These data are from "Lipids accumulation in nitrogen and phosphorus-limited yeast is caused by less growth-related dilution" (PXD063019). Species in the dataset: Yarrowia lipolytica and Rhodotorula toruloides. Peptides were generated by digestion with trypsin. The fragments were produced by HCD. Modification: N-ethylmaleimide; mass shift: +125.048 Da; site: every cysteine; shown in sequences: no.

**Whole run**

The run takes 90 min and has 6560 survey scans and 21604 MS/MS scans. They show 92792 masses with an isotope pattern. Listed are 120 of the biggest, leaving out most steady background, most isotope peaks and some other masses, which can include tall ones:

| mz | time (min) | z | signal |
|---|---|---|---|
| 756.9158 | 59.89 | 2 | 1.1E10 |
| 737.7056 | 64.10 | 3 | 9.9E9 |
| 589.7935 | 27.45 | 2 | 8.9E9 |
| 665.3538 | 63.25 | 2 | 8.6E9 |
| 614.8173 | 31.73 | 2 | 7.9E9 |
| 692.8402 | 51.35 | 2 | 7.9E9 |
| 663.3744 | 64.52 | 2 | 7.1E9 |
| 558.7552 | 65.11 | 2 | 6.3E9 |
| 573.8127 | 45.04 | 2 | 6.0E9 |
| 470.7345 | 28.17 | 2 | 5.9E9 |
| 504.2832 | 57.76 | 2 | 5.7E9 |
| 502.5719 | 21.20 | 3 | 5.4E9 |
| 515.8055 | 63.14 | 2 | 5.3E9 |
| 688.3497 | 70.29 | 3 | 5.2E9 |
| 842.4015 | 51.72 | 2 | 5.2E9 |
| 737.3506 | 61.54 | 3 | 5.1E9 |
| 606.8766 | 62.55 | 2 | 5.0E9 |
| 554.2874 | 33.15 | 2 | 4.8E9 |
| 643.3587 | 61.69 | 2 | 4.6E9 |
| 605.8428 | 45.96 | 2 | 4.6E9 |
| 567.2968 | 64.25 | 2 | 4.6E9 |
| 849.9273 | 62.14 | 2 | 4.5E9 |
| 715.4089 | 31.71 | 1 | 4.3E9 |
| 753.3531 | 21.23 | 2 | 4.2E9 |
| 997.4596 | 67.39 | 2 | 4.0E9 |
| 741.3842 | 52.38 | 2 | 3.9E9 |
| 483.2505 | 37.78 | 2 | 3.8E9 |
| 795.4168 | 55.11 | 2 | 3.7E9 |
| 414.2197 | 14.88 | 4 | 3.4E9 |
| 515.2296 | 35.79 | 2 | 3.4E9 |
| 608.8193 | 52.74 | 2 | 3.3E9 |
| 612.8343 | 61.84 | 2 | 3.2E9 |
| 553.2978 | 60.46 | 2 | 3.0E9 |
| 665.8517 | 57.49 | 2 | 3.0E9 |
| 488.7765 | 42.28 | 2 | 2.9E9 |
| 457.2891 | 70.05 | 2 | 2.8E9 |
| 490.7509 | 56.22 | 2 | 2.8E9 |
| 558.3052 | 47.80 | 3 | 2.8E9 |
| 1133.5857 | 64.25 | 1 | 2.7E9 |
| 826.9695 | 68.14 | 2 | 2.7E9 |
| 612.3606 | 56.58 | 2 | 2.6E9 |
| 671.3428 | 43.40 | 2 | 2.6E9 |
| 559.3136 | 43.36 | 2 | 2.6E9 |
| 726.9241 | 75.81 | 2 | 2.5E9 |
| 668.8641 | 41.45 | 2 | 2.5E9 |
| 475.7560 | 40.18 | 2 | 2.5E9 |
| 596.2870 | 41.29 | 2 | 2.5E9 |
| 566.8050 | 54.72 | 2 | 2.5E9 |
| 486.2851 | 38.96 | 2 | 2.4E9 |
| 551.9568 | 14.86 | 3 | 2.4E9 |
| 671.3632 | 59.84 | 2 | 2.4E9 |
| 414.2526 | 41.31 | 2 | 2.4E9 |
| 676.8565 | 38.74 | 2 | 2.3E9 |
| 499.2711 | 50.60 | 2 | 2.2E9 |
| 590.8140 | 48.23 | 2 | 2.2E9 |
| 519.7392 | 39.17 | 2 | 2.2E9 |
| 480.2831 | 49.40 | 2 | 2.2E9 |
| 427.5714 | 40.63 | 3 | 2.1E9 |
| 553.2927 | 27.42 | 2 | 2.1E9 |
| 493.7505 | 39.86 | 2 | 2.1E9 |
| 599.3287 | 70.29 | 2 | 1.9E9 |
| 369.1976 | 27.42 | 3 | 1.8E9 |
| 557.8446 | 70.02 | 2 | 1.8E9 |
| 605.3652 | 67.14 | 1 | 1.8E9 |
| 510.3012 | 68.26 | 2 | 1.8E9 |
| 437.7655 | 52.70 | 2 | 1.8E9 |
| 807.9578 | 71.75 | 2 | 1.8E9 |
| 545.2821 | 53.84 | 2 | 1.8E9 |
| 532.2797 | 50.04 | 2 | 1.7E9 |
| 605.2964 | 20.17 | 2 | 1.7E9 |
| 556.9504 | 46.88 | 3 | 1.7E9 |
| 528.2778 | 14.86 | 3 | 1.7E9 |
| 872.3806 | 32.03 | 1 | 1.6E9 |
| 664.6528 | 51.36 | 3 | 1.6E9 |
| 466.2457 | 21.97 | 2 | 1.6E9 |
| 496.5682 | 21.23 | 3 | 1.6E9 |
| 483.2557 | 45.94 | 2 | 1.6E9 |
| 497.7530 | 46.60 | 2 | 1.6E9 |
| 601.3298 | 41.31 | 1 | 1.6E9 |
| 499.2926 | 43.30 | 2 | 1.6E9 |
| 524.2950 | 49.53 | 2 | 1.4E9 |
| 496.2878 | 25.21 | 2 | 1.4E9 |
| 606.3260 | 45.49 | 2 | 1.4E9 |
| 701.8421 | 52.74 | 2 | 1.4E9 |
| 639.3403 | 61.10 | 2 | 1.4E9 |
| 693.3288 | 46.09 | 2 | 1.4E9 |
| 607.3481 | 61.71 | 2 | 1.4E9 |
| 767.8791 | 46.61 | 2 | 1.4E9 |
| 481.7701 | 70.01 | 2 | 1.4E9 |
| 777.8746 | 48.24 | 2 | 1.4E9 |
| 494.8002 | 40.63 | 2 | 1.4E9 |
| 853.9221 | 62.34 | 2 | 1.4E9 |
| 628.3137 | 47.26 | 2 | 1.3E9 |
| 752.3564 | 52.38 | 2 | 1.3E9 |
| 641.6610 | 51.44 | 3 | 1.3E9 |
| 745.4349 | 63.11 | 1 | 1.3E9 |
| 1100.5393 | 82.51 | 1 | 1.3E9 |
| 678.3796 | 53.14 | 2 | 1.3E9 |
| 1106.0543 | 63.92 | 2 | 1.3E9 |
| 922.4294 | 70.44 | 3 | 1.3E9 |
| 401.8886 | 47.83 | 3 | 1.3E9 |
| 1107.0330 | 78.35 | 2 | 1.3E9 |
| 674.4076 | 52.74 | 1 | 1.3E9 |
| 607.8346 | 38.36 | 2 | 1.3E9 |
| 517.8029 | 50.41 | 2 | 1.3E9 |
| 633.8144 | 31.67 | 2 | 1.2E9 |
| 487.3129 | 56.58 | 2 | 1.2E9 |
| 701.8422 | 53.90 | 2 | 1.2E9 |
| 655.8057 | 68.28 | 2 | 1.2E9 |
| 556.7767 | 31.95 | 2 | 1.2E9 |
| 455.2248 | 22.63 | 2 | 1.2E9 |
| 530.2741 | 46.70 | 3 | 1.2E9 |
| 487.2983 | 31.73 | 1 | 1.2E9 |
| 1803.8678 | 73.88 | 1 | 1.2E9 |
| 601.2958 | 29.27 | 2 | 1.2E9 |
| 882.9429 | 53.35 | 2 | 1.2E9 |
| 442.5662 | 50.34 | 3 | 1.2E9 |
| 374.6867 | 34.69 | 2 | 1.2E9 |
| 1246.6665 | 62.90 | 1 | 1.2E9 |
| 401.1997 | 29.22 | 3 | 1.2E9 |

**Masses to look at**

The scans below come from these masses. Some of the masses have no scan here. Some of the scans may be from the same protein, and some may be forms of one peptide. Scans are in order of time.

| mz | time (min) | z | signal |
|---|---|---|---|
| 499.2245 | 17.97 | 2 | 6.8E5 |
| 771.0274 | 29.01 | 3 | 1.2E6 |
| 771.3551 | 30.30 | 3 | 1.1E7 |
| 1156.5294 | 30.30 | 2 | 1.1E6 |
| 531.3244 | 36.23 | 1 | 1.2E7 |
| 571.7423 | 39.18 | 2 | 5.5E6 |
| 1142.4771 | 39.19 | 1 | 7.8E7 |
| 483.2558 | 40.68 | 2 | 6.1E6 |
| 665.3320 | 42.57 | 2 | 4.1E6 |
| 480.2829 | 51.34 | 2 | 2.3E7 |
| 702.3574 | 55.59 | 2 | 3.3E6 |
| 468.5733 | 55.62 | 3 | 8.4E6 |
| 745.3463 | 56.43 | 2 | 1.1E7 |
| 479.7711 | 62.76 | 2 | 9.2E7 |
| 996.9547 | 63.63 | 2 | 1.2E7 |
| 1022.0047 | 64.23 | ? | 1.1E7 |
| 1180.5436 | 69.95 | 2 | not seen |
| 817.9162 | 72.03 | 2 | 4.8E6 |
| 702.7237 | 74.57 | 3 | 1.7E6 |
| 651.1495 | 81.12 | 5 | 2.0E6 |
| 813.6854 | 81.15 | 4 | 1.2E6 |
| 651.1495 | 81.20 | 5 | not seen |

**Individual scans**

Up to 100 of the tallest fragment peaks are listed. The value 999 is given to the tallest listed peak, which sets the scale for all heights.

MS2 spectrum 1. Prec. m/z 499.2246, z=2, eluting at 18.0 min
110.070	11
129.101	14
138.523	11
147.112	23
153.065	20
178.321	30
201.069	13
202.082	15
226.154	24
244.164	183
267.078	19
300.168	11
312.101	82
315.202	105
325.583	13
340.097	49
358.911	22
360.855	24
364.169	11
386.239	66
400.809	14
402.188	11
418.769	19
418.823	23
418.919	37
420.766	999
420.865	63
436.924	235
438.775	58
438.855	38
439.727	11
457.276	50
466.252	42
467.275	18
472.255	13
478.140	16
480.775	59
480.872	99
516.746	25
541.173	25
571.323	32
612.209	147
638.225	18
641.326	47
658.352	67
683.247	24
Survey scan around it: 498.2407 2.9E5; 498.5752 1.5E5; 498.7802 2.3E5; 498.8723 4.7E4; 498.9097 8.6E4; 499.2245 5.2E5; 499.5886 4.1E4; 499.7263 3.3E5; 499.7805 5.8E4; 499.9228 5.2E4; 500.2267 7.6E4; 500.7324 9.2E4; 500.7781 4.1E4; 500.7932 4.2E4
Fragment ions: [(147.112, "y(1)"), (244.164, "y(2)"), (315.202, "y(3)"), (386.239, "y(4)"), (457.276, "y(5)"), (571.323, "y(6)"), (658.352, "y(7)"), (340.097, "b(2)"), (541.173, "b(4)"), (612.209, "b(5)"), (683.247, "b(6)"), (129.101, "y(1)-H2O"), (226.154, "y(2)-H2O"), (641.326, "y(7)-NH3"), (312.101, "a(2)")]
Leading candidate: [Glu->pyro-Glu]-ECSNAAAPK (0.90)
Protein: RHTO0S02e14202g1_1 (RHTO0S_02e14202g, A0A061AIK3)

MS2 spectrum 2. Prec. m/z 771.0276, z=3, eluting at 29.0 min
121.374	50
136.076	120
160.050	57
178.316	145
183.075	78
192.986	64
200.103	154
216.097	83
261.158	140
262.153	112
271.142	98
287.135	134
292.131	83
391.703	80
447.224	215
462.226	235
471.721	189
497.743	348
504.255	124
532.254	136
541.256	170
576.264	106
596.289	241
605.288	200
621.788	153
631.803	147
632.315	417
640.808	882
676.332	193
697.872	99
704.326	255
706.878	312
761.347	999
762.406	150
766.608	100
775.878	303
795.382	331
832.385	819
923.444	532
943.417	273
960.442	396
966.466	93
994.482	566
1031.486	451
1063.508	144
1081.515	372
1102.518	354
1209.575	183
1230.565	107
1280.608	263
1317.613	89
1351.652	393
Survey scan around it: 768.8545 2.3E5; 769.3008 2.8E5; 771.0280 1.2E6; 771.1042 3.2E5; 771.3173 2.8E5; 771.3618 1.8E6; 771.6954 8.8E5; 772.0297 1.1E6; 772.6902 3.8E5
Fragment ions: [(261.158, "y(2)"), (447.224, "y(4)"), (576.264, "y(5)"), (704.326, "y(7)"), (761.347, "y(8)"), (832.385, "y(9)"), (960.442, "y(10)"), (1031.486, "y(11)"), (1102.518, "y(12)"), (1230.565, "y(13)"), (1317.613, "y(14)"), (504.255, "b(4)"), (632.315, "b(5)"), (795.382, "b(6)"), (923.444, "b(7)"), (462.226, "b(7)^2+"), (994.482, "b(8)"), (497.743, "b(8)^2+"), (1081.515, "b(9)"), (541.256, "b(9)^2+"), (1209.575, "b(10)"), (605.288, "b(10)^2+"), (1280.608, "b(11)"), (640.808, "b(11)^2+"), (1351.652, "b(12)"), (676.332, "b(12)^2+"), (775.878, "b(14)^2+"), (943.417, "y(10)-NH3"), (471.721, "y(10)-H2O^2+"), (1063.508, "b(9)-H2O"), (532.254, "b(9)-H2O^2+"), (596.289, "b(10)-H2O^2+"), (631.803, "b(11)-H2O^2+"), (200.103, "QA internal"), (216.097, "SQ internal"), (271.142, "QAA internal"), (287.135, "QAS internal"), (292.131, "QY internal"), (136.076, "imm. Y")]
Leading candidate: RFAEQYQASQAAQAGGAEGENK (0.99)
Protein: Nascent polypeptide-associated complex subunit beta (RHTO0S_01e06458g, A0A061AKA2)

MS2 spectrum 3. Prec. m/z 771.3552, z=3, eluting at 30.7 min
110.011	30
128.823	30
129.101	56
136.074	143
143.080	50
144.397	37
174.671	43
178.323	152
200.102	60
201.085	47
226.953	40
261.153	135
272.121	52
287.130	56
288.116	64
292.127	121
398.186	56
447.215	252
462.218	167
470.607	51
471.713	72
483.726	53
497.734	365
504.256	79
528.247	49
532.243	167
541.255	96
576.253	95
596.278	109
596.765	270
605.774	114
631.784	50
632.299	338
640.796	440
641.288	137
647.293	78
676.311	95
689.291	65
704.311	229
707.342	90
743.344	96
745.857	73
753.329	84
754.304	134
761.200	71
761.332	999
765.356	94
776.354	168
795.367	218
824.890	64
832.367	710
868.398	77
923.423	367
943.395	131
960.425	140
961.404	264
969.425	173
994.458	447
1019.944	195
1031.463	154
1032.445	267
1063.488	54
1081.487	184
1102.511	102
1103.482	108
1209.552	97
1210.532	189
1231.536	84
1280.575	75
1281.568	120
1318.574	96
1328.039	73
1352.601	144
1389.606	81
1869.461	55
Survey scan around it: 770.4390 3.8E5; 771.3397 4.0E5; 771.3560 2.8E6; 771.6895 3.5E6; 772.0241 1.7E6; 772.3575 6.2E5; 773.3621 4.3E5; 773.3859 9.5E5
Compared with scan 2, this peptide measures about 0.98 Da heavier. Shared peaks include that scan's y(4), y(5), y(7), y(8), y(9), y(10), y(11) and y(12). Moved by the same mass, divided by the ion's charge: that scan's b(10) to 1210.532, b(10)^2+ to 605.774, b(11) to 1281.568, b(11)^2+ to 641.288, b(14)^2+ to 776.354.
Fragment ions: [(261.153, "y(2)"), (447.215, "y(4)"), (576.253, "y(5)"), (647.293, "y(6)"), (704.311, "y(7)"), (761.332, "y(8)"), (832.367, "y(9)"), (960.425, "y(10)"), (1031.463, "y(11)"), (1102.511, "y(12)"), (1231.536, "y(13)"), (1318.574, "y(14)"), (1389.606, "y(15)"), (969.425, "y(19)^2+"), (504.256, "b(4)"), (632.299, "b(5)"), (795.367, "b(6)"), (398.186, "b(6)^2+"), (923.423, "b(7)"), (462.218, "b(7)^2+"), (994.458, "b(8)"), (497.734, "b(8)^2+"), (1081.487, "b(9)"), (541.255, "b(9)^2+"), (1210.532, "b(10)"), (605.774, "b(10)^2+"), (1281.568, "b(11)"), (641.288, "b(11)^2+"), (1352.601, "b(12)"), (776.354, "b(14)^2+"), (129.101, "y(1)-H2O"), (943.395, "y(10)-NH3"), (471.713, "y(10)-H2O^2+"), (1063.488, "b(9)-H2O"), (532.243, "b(9)-H2O^2+"), (596.765, "b(10)-H2O^2+"), (765.356, "precursor-H2O^3+"), (143.080, "AA internal"), (200.102, "QA internal"), (201.085, "AE internal"), (272.121, "Q[Deamidated]AA internal"), (287.130, "QAS internal"), (288.116, "ASQ[Deamidated] internal"), (292.127, "QY internal"), (136.074, "imm. Y")]
Leading candidate: RFAEQYQASQ[Deamidated]AAQAGGAEGENK (0.95)
Protein: Nascent polypeptide-associated complex subunit beta (RHTO0S_01e06458g, A0A061AKA2)

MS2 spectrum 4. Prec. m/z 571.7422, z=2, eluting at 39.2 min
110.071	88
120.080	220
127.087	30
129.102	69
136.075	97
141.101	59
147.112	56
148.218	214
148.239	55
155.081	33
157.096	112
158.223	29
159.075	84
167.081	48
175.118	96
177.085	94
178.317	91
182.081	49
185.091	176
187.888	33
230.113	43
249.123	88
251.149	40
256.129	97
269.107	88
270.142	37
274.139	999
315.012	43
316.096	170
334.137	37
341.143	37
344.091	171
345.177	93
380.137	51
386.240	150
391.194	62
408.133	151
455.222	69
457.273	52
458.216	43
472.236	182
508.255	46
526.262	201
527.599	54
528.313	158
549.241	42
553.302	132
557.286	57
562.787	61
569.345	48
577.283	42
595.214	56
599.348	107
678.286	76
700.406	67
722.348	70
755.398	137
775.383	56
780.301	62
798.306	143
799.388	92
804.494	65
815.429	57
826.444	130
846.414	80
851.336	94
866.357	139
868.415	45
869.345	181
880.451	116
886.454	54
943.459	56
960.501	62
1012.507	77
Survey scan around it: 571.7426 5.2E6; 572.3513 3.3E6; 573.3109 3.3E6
Fragment ions: [(177.085, "y(2)"), (274.139, "y(3)"), (345.177, "y(4)"), (799.388, "y(10)"), (344.091, "b(2)"), (798.306, "b(8)"), (869.345, "b(9)"), (159.075, "y(2)-H2O"), (256.129, "y(3)-H2O"), (455.222, "y(6)-H2O"), (595.214, "b(5)-H2O"), (780.301, "b(8)-H2O"), (851.336, "b(9)-H2O"), (316.096, "a(2)"), (230.113, "TAG internal"), (270.142, "PTA internal")]
Leading candidate: DCPTAGGAAPSA (0.90)
Protein: RHTO0S02e14202g1_1 (RHTO0S_02e14202g, A0A061AIK3)

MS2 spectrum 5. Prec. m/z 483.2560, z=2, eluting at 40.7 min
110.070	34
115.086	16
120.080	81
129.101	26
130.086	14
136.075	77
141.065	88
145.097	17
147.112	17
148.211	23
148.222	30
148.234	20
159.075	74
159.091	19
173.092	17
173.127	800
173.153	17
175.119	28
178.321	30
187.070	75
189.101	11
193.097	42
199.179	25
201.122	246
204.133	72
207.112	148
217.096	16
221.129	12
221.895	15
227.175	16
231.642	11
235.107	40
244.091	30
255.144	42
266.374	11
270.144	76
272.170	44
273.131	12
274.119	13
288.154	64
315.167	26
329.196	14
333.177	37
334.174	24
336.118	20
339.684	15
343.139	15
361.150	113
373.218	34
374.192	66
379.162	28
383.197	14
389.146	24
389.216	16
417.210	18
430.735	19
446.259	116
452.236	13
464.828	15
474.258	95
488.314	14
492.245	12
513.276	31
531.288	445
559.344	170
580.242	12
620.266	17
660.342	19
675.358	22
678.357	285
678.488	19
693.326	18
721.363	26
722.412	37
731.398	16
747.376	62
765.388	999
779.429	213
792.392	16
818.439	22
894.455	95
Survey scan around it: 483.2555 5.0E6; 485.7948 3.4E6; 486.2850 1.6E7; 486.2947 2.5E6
Fragment ions: [(175.119, "y(1)"), (272.170, "y(2)"), (373.218, "y(3)"), (474.258, "y(4)"), (531.288, "y(5)"), (678.357, "y(6)"), (339.684, "y(6)^2+"), (765.388, "y(7)"), (383.197, "y(7)^2+"), (201.122, "b(2)"), (288.154, "b(3)"), (492.245, "b(5)"), (255.144, "y(2)-NH3"), (513.276, "y(5)-H2O"), (660.342, "y(6)-H2O"), (747.376, "y(7)-H2O"), (374.192, "y(7)-H2O^2+"), (430.735, "y(8)-H2O^2+"), (270.144, "b(3)-H2O"), (417.210, "b(4)-H2O"), (173.127, "a(2)"), (141.065, "GT-H2O internal"), (159.075, "GT internal"), (207.112, "SF-CO internal"), (217.096, "SF-H2O internal"), (235.107, "SF internal"), (120.080, "imm. F")]
Leading candidate: SLSFGTTPR (0.99)
Protein: RHTO0S15e05028g1_1 (RHTO0S_15e05028g, A0A061BDJ0)

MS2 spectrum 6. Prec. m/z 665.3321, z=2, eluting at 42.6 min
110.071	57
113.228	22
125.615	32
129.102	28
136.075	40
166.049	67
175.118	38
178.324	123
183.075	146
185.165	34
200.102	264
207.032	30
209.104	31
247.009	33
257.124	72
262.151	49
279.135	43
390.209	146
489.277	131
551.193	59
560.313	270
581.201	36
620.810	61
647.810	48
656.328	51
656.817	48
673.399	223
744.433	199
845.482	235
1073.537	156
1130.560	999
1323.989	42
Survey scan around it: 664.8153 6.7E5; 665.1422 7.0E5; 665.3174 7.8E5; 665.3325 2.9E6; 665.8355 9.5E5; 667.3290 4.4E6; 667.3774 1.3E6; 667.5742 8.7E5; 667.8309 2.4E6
Fragment ions: [(175.118, "y(1)"), (262.151, "y(2)"), (390.209, "y(3)"), (489.277, "y(4)"), (560.313, "y(5)"), (673.399, "y(6)"), (744.433, "y(7)"), (845.482, "y(8)"), (1073.537, "y(9)"), (1130.560, "y(10)"), (200.102, "b(2)"), (257.124, "b(3)"), (620.810, "y(11)-H2O^2+"), (183.075, "b(2)-NH3"), (656.328, "precursor-H2O^2+"), (656.817, "precursor-NH3^2+")]
Leading candidate: AQGCTALAVQSR (0.99)
Protein: BY PROTMAP: gi|647396024|emb|CDR38046.1| RHTO0S03e02322g1_1 [Rhodosporidium toruloides] (FGENESH: predicted gene_8.126, A0A0K3CIV1)

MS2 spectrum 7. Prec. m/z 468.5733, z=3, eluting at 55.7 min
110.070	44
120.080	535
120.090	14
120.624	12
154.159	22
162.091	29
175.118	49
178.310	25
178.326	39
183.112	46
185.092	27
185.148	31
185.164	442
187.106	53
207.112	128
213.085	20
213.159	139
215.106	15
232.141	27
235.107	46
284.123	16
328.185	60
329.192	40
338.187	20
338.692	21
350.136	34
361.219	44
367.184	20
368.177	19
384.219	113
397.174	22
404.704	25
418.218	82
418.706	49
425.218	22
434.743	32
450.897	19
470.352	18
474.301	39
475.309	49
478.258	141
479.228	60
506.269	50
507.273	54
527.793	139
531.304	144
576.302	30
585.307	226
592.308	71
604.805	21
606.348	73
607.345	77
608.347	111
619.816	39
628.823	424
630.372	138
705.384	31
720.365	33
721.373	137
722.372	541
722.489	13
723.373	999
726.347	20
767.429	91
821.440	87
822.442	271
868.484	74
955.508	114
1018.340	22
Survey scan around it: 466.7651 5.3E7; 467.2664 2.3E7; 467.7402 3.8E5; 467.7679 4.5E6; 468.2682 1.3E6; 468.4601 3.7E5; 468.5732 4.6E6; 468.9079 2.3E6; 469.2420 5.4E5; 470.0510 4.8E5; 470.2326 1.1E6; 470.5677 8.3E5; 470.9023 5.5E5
Fragment ions: [(175.118, "y(1)"), (232.141, "y(2)"), (418.218, "y(3)"), (531.304, "y(4)"), (630.372, "y(5)"), (767.429, "y(6)"), (384.219, "y(6)^2+"), (868.484, "y(7)"), (434.743, "y(7)^2+"), (955.508, "y(8)"), (478.258, "y(8)^2+"), (527.793, "y(9)^2+"), (585.307, "y(10)^2+"), (628.823, "y(11)^2+"), (235.107, "b(2)"), (350.136, "b(3)"), (576.302, "y(10)-H2O^2+"), (619.816, "y(11)-H2O^2+"), (207.112, "a(2)"), (110.070, "imm. H"), (120.080, "imm. F")]
Leading candidate: FSDVSTHVLWGR (0.99)
Protein: BY PROTMAP: gi|647396024|emb|CDR38046.1| RHTO0S03e02322g1_1 [Rhodosporidium toruloides] (FGENESH: predicted gene_8.126, A0A0K3CIV1)

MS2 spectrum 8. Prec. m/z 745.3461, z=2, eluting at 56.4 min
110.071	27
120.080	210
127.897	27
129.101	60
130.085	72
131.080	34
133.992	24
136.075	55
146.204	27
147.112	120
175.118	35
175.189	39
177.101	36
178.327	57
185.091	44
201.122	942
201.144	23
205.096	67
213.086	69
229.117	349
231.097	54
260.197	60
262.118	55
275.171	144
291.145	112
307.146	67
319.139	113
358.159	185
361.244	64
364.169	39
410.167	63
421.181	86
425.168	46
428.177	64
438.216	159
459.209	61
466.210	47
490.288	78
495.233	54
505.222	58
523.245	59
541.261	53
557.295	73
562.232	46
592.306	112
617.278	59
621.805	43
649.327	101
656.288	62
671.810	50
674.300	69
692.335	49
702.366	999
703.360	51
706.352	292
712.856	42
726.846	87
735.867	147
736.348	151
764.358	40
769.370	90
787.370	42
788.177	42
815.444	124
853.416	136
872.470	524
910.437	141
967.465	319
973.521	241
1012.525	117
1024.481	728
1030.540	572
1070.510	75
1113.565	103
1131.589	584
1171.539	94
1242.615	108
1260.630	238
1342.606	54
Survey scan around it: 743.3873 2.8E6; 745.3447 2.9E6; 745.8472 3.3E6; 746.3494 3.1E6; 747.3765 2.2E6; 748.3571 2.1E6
Fragment ions: [(147.112, "y(1)"), (275.171, "y(3)"), (592.306, "y(6)"), (649.327, "y(7)"), (706.352, "y(8)"), (853.416, "y(9)"), (910.437, "y(10)"), (967.465, "y(11)"), (1024.481, "y(12)"), (1171.539, "y(13)"), (1342.606, "y(16)"), (671.810, "y(16)^2+"), (205.096, "b(2)"), (262.118, "b(3)"), (319.139, "b(4)"), (466.210, "b(5)"), (129.101, "y(1)-H2O"), (130.085, "y(1)-NH3"), (201.122, "y(2)-NH3"), (505.222, "b(6)-H2O"), (562.232, "b(7)-H2O"), (177.101, "a(2)"), (291.145, "a(4)"), (120.080, "imm. F"), (136.075, "imm. Y")]
Leading candidate: FGGGFGGGFGGPGYGAK (0.99)
Protein: RHTO0S02e14202g1_1 (RHTO0S_02e14202g, A0A061AIK3)

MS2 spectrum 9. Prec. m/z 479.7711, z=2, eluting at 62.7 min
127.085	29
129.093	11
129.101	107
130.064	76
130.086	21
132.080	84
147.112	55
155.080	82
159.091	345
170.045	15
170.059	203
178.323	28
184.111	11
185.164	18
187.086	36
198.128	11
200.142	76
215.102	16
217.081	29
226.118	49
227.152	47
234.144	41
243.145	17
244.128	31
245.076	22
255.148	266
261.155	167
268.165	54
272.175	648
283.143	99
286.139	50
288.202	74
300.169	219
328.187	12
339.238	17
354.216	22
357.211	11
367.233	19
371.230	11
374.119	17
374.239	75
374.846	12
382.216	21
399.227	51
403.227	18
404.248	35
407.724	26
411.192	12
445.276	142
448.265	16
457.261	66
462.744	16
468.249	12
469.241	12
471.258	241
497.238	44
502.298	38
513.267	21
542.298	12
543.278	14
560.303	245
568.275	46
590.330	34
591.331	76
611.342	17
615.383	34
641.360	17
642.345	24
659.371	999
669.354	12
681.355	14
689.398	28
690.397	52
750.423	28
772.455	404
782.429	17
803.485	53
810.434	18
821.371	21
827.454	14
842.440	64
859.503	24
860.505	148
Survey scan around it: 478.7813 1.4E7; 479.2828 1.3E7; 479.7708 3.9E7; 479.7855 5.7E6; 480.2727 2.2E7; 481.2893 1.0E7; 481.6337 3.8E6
Fragment ions: [(147.112, "y(1)"), (261.155, "y(2)"), (374.239, "y(3)"), (445.276, "y(4)"), (560.303, "y(5)"), (659.371, "y(6)"), (772.455, "y(7)"), (300.169, "b(2)"), (129.101, "y(1)-H2O"), (130.086, "y(1)-NH3"), (243.145, "y(2)-H2O"), (244.128, "y(2)-NH3"), (357.211, "y(3)-NH3"), (543.278, "y(5)-NH3"), (641.360, "y(6)-H2O"), (642.345, "y(6)-NH3"), (272.175, "a(2)"), (471.258, "precursor-NH3^2+"), (215.102, "VD internal"), (286.139, "VDA internal"), (328.187, "LVD internal"), (159.091, "imm. W")]
Leading candidate: WLVDALNK (0.99)
Protein: FGENESH: predicted gene_10.64 protein (FGENESH: predicted gene_10.64, A0A0K3CQA6)

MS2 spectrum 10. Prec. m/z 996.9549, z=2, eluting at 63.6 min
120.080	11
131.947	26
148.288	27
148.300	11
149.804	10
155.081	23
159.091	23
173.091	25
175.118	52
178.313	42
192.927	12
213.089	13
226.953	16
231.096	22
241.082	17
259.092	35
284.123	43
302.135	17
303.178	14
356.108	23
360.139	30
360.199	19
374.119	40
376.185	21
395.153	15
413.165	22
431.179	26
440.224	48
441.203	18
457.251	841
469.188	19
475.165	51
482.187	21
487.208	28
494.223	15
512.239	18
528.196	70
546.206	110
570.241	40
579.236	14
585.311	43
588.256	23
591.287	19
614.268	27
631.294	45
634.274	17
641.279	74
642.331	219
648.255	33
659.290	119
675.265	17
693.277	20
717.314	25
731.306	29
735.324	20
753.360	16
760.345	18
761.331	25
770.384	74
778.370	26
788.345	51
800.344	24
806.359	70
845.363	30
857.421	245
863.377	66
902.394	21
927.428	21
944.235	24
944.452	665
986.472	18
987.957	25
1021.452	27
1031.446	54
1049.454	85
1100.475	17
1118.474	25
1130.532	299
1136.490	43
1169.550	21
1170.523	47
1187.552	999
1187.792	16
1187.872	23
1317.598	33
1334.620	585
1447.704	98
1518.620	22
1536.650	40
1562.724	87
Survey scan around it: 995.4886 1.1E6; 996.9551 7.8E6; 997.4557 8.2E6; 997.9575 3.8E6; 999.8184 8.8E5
Fragment ions: [(175.118, "y(1)"), (303.178, "y(2)"), (360.199, "y(3)"), (457.251, "y(4)"), (585.311, "y(5)"), (642.331, "y(6)"), (770.384, "y(7)"), (857.421, "y(8)"), (944.452, "y(9)"), (1130.532, "y(10)"), (1187.552, "y(11)"), (1334.620, "y(12)"), (1447.704, "y(13)"), (1562.724, "y(14)"), (173.091, "b(2)"), (302.135, "b(3)"), (431.179, "b(4)"), (546.206, "b(5)"), (659.290, "b(6)"), (806.359, "b(7)"), (863.377, "b(8)"), (1049.454, "b(9)"), (1136.490, "b(10)"), (1536.650, "b(14)"), (440.224, "y(4)-NH3"), (753.360, "y(7)-NH3"), (927.428, "y(9)-NH3"), (1169.550, "y(11)-H2O"), (1170.523, "y(11)-NH3"), (1317.598, "y(12)-NH3"), (902.394, "y(16)-NH3^2+"), (155.081, "b(2)-H2O"), (284.123, "b(3)-H2O"), (413.165, "b(4)-H2O"), (528.196, "b(5)-H2O"), (641.279, "b(6)-H2O"), (788.345, "b(7)-H2O"), (845.363, "b(8)-H2O"), (1031.446, "b(9)-H2O"), (1118.474, "b(10)-H2O"), (631.294, "a(6)"), (987.957, "precursor-H2O^2+"), (213.089, "TE-H2O internal"), (231.096, "TE internal"), (241.082, "EE-H2O internal"), (259.092, "EE internal"), (356.108, "EED-H2O internal"), (360.139, "TEE internal"), (374.119, "EED internal"), (376.185, "DLF internal"), (475.165, "TEED internal"), (120.080, "imm. F"), (159.091, "imm. W")]
Leading candidate: ATEEDLFGWSSQGQPGQR (0.99)
Protein: BY PROTMAP: gi|647396024|emb|CDR38046.1| RHTO0S03e02322g1_1 [Rhodosporidium toruloides] (FGENESH: predicted gene_8.126, A0A0K3CIV1)

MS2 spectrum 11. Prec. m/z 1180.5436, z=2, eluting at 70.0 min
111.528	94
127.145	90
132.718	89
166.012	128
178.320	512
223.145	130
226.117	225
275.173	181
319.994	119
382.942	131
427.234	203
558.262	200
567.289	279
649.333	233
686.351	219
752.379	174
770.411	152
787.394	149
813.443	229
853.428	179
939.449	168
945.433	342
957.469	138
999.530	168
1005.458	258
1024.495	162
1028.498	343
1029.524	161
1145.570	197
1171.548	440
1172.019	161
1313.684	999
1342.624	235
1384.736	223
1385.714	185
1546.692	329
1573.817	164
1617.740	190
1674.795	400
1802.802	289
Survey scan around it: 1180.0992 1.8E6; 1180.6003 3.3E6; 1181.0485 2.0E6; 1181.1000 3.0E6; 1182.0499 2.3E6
Compared with scan 8, this peptide measures about 870.39 Da heavier. Shared peaks include scan 8's y(3), y(7), y(9), y(12), y(13) and y(16).
Fragment ions: [(275.173, "y(3)"), (649.333, "y(7)"), (853.428, "y(9)"), (1024.495, "y(12)"), (1171.548, "y(13)"), (1342.624, "y(16)"), (1546.692, "y(18)"), (1617.740, "y(19)"), (1674.795, "y(20)"), (1802.802, "y(22)"), (226.117, "b(2)"), (558.262, "b(5)"), (1172.019, "precursor-NH3^2+")]
Leading candidate: PQNFAGAGAGFGGGFGGGFGGPGYGAK (0.90)
Protein: RHTO0S02e14202g1_1 (RHTO0S_02e14202g, A0A061AIK3)

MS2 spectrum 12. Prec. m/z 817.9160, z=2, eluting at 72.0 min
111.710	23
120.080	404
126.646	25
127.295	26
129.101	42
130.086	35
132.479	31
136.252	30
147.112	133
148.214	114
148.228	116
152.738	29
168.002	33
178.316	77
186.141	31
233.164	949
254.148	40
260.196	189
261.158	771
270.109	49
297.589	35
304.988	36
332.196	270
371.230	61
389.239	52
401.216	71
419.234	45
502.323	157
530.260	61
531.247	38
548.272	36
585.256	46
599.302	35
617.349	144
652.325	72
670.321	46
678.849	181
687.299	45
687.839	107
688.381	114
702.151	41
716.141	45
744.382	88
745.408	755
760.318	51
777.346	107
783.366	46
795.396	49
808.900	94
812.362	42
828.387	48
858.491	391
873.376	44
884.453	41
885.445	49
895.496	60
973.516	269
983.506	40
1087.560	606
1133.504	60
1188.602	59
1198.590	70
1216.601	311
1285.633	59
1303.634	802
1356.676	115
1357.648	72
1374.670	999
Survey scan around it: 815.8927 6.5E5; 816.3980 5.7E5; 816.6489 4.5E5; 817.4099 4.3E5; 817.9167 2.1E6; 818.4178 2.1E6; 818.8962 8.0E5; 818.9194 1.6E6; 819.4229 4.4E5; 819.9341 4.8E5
Fragment ions: [(147.112, "y(1)"), (260.196, "y(2)"), (389.239, "y(3)"), (502.323, "y(4)"), (617.349, "y(5)"), (688.381, "y(6)"), (745.408, "y(7)"), (858.491, "y(8)"), (973.516, "y(9)"), (1087.560, "y(10)"), (1216.601, "y(11)"), (1303.634, "y(12)"), (652.325, "y(12)^2+"), (1374.670, "y(13)"), (687.839, "y(13)^2+"), (744.382, "y(14)^2+"), (261.158, "b(2)"), (332.196, "b(3)"), (548.272, "b(5)"), (777.346, "b(7)"), (1133.504, "b(11)"), (129.101, "y(1)-H2O"), (130.086, "y(1)-NH3"), (371.230, "y(3)-H2O"), (1198.590, "y(11)-H2O"), (1285.633, "y(12)-H2O"), (401.216, "b(4)-H2O"), (530.260, "b(5)-H2O"), (760.318, "b(7)-NH3"), (233.164, "a(2)"), (120.080, "imm. F")]
Leading candidate: FLASENDLGADLELK (0.99)
Protein: FGENESH: predicted gene_10.64 protein (FGENESH: predicted gene_10.64, A0A0K3CQA6)

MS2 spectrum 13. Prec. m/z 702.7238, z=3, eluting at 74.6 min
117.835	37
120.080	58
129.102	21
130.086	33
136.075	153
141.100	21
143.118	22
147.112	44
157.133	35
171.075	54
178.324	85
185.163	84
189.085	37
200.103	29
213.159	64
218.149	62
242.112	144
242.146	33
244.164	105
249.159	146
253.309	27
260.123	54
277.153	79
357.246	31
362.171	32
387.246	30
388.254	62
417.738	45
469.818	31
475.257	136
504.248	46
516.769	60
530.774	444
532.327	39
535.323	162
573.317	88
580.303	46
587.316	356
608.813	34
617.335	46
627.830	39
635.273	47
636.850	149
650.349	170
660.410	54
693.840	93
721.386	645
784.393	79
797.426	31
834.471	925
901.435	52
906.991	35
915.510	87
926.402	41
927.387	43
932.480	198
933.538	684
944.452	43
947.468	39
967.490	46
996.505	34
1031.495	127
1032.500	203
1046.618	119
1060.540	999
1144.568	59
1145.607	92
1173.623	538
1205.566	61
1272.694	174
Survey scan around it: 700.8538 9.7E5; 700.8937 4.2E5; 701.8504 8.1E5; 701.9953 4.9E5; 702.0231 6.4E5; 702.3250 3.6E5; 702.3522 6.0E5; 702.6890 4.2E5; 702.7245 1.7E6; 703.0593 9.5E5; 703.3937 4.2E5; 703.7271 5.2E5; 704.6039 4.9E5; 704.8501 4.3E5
Fragment ions: [(147.112, "y(1)"), (218.149, "y(2)"), (388.254, "y(4)"), (535.323, "y(5)"), (650.349, "y(6)"), (721.386, "y(7)"), (834.471, "y(8)"), (417.738, "y(8)^2+"), (933.538, "y(9)"), (1046.618, "y(10)"), (915.510, "y(17)^2+"), (277.153, "b(2)"), (532.327, "b(4)"), (932.480, "b(8)"), (1060.540, "b(9)"), (530.774, "b(9)^2+"), (1173.623, "b(10)"), (587.316, "b(10)^2+"), (1272.694, "b(11)"), (636.850, "b(11)^2+"), (129.102, "y(1)-H2O"), (130.086, "y(1)-NH3"), (906.991, "y(17)-NH3^2+"), (249.159, "a(2)"), (171.075, "TS-H2O internal"), (185.163, "IV-CO internal"), (189.085, "TS internal"), (213.159, "IV internal"), (120.080, "imm. F"), (136.075, "imm. Y")]
Leading candidate: LYVRPTSDQIVIADFGIAK (0.99)
Protein: FGENESH: predicted gene_10.64 protein (FGENESH: predicted gene_10.64, A0A0K3CQA6)

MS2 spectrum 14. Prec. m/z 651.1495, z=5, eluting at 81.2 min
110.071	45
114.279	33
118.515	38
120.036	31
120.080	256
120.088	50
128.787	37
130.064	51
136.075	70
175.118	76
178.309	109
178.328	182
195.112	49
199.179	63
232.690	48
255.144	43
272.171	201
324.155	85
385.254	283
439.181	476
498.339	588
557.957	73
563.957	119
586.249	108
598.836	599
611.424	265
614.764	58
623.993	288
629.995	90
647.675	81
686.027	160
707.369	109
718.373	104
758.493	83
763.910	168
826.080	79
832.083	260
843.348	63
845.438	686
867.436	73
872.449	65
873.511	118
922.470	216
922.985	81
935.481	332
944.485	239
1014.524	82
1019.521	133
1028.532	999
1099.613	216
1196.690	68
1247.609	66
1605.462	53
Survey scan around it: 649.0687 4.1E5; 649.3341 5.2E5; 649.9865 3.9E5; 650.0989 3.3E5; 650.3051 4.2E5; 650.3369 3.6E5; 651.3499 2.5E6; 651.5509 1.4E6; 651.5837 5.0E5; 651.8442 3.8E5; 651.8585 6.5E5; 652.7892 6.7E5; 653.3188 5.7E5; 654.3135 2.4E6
Fragment ions: [(175.118, "y(1)"), (272.171, "y(2)"), (385.254, "y(3)"), (498.339, "y(4)"), (611.424, "y(5)"), (758.493, "y(6)"), (873.511, "y(7)"), (1099.613, "y(9)"), (598.836, "y(10)^2+"), (872.449, "b(8)"), (707.369, "b(13)^2+"), (763.910, "b(14)^2+"), (845.438, "b(15)^2+"), (563.957, "b(15)^3+"), (944.485, "b(17)^2+"), (629.995, "b(17)^3+"), (1028.532, "b(19)^2+"), (686.027, "b(19)^3+"), (718.373, "b(20)^3+"), (1247.609, "b(23)^2+"), (832.083, "b(23)^3+"), (255.144, "y(2)-NH3"), (935.481, "b(17)-H2O^2+"), (1019.521, "b(19)-H2O^2+"), (195.112, "PP internal"), (324.155, "PPE internal"), (439.181, "PPED internal"), (586.249, "PPEDF internal"), (110.071, "imm. H"), (120.080, "imm. F"), (136.075, "imm. Y")]
Leading candidate: EALRDSISPVAHHLYPTPAPPEDFLLLPR (0.99)
Protein: BY PROTMAP: gi|647396024|emb|CDR38046.1| RHTO0S03e02322g1_1 [Rhodosporidium toruloides] (FGENESH: predicted gene_8.126, A0A0K3CIV1)

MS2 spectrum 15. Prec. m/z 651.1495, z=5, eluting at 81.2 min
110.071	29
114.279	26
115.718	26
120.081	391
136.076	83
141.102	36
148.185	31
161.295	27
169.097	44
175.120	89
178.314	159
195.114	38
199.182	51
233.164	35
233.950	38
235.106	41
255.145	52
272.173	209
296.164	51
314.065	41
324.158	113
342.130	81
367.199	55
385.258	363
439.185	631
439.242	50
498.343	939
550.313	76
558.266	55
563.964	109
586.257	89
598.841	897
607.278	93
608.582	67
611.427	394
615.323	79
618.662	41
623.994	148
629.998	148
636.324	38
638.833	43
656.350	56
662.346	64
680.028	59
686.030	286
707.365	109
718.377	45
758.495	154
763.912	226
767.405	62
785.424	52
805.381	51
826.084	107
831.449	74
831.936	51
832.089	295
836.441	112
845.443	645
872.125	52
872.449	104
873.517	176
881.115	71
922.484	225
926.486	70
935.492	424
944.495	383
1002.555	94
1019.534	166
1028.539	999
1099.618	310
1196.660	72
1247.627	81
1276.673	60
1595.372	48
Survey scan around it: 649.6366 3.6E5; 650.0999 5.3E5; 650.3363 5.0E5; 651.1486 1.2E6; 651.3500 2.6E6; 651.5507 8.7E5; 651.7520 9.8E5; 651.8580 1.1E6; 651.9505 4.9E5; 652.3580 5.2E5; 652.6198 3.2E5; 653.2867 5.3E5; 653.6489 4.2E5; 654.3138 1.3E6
The same precursor as scan 14 and at about the same time. Shared peaks include that scan's y(2), y(3), y(4), y(5), y(6), y(7), y(9) and y(10)^2+.
Fragment ions: [(175.120, "y(1)"), (272.173, "y(2)"), (385.258, "y(3)"), (498.343, "y(4)"), (611.427, "y(5)"), (758.495, "y(6)"), (873.517, "y(7)"), (1002.555, "y(8)"), (1099.618, "y(9)"), (550.313, "y(9)^2+"), (1196.660, "y(10)"), (598.841, "y(10)^2+"), (785.424, "b(7)"), (872.449, "b(8)"), (1276.673, "b(12)"), (638.833, "b(12)^2+"), (707.365, "b(13)^2+"), (763.912, "b(14)^2+"), (845.443, "b(15)^2+"), (563.964, "b(15)^3+"), (944.495, "b(17)^2+"), (629.998, "b(17)^3+"), (662.346, "b(18)^3+"), (1028.539, "b(19)^2+"), (686.030, "b(19)^3+"), (718.377, "b(20)^3+"), (1247.627, "b(23)^2+"), (832.089, "b(23)^3+"), (881.115, "b(24)^3+"), (255.145, "y(2)-NH3"), (296.164, "b(3)-H2O"), (767.405, "b(7)-H2O"), (836.441, "b(15)-H2O^2+"), (935.492, "b(17)-H2O^2+"), (1019.534, "b(19)-H2O^2+"), (141.102, "PA-CO internal"), (169.097, "PA internal"), (195.114, "PP internal"), (324.158, "PPE internal"), (342.130, "PED internal"), (367.199, "PTPA internal"), (439.185, "PPED internal"), (586.257, "PPEDF internal"), (607.278, "PAPPED internal"), (110.071, "imm. H"), (120.081, "imm. F"), (136.076, "imm. Y")]
Leading candidate: EALRDSISPVAHHLYPTPAPPEDFLLLPR (0.99)
Protein: BY PROTMAP: gi|647396024|emb|CDR38046.1| RHTO0S03e02322g1_1 [Rhodosporidium toruloides] (FGENESH: predicted gene_8.126, A0A0K3CIV1)

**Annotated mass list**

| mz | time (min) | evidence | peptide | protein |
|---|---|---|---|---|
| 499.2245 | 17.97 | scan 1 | [Glu->pyro-Glu]-ECSNAAAPK | RHTO0S02e14202g1_1 (A0A061AIK3) |
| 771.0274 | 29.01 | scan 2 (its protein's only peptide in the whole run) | RFAEQYQASQAAQAGGAEGENK | Nascent polypeptide-associated complex subunit beta (A0A061AKA2) (rests on one peptide) |
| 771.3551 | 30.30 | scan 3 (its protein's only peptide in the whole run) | RFAEQYQASQ[Deamidated]AAQAGGAEGENK | Nascent polypeptide-associated complex subunit beta (A0A061AKA2) (rests on one peptide) |
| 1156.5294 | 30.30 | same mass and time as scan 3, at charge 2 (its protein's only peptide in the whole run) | RFAEQYQASQ[Deamidated]AAQAGGAEGENK | Nascent polypeptide-associated complex subunit beta (A0A061AKA2) (rests on one peptide) |
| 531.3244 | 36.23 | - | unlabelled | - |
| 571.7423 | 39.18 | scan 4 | DCPTAGGAAPSA | RHTO0S02e14202g1_1 (A0A061AIK3) |
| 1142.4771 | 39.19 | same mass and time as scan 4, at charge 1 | DCPTAGGAAPSA | RHTO0S02e14202g1_1 (A0A061AIK3) |
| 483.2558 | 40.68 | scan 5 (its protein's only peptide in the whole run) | SLSFGTTPR | RHTO0S15e05028g1_1 (A0A061BDJ0) (rests on one peptide) |
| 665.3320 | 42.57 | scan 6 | AQGCTALAVQSR | BY PROTMAP: gi|647396024|emb|CDR38046.1| RHTO0S03e02322g1_1 [Rhodosporidium toruloides] (A0A0K3CIV1) |
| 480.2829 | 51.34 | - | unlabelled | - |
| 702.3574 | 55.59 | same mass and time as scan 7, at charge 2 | FSDVSTHVLWGR | BY PROTMAP: gi|647396024|emb|CDR38046.1| RHTO0S03e02322g1_1 [Rhodosporidium toruloides] (A0A0K3CIV1) |
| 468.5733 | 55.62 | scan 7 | FSDVSTHVLWGR | BY PROTMAP: gi|647396024|emb|CDR38046.1| RHTO0S03e02322g1_1 [Rhodosporidium toruloides] (A0A0K3CIV1) |
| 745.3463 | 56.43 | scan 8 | FGGGFGGGFGGPGYGAK | RHTO0S02e14202g1_1 (A0A061AIK3) |
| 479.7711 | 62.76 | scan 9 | WLVDALNK | FGENESH: predicted gene_10.64 protein (A0A0K3CQA6) |
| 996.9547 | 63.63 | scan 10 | ATEEDLFGWSSQGQPGQR | BY PROTMAP: gi|647396024|emb|CDR38046.1| RHTO0S03e02322g1_1 [Rhodosporidium toruloides] (A0A0K3CIV1) |
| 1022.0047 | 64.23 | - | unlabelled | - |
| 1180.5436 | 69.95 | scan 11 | PQNFAGAGAGFGGGFGGGFGGPGYGAK | RHTO0S02e14202g1_1 (A0A061AIK3) |
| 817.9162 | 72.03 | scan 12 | FLASENDLGADLELK | FGENESH: predicted gene_10.64 protein (A0A0K3CQA6) |
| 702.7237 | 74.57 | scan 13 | LYVRPTSDQIVIADFGIAK | FGENESH: predicted gene_10.64 protein (A0A0K3CQA6) |
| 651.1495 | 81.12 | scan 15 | EALRDSISPVAHHLYPTPAPPEDFLLLPR | BY PROTMAP: gi|647396024|emb|CDR38046.1| RHTO0S03e02322g1_1 [Rhodosporidium toruloides] (A0A0K3CIV1) |
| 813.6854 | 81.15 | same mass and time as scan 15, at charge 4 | EALRDSISPVAHHLYPTPAPPEDFLLLPR | BY PROTMAP: gi|647396024|emb|CDR38046.1| RHTO0S03e02322g1_1 [Rhodosporidium toruloides] (A0A0K3CIV1) |
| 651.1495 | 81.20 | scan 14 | EALRDSISPVAHHLYPTPAPPEDFLLLPR | BY PROTMAP: gi|647396024|emb|CDR38046.1| RHTO0S03e02322g1_1 [Rhodosporidium toruloides] (A0A0K3CIV1) |

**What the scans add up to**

- Scans 1, 4, 8 and 11: 4 peptides of RHTO0S02e14202g1_1 (RHTO0S_02e14202g, A0A061AIK3). These scans cover residues 36-44, 99-125 and 180-191 of its 191 residues.
- Scans 6, 7, 10, 14 and 15: 4 peptides of BY PROTMAP: gi|647396024|emb|CDR38046.1| RHTO0S03e02322g1_1 [Rhodosporidium toruloides] (FGENESH: predicted gene_8.126, A0A0K3CIV1). These scans cover residues 297-314, 411-439, 576-587 and 972-983 of its 1205 residues.
- Scans 9, 12 and 13: 3 peptides of FGENESH: predicted gene_10.64 protein (FGENESH: predicted gene_10.64, A0A0K3CQA6). These scans cover residues 162-180, 288-295 and 784-798 of its 1029 residues.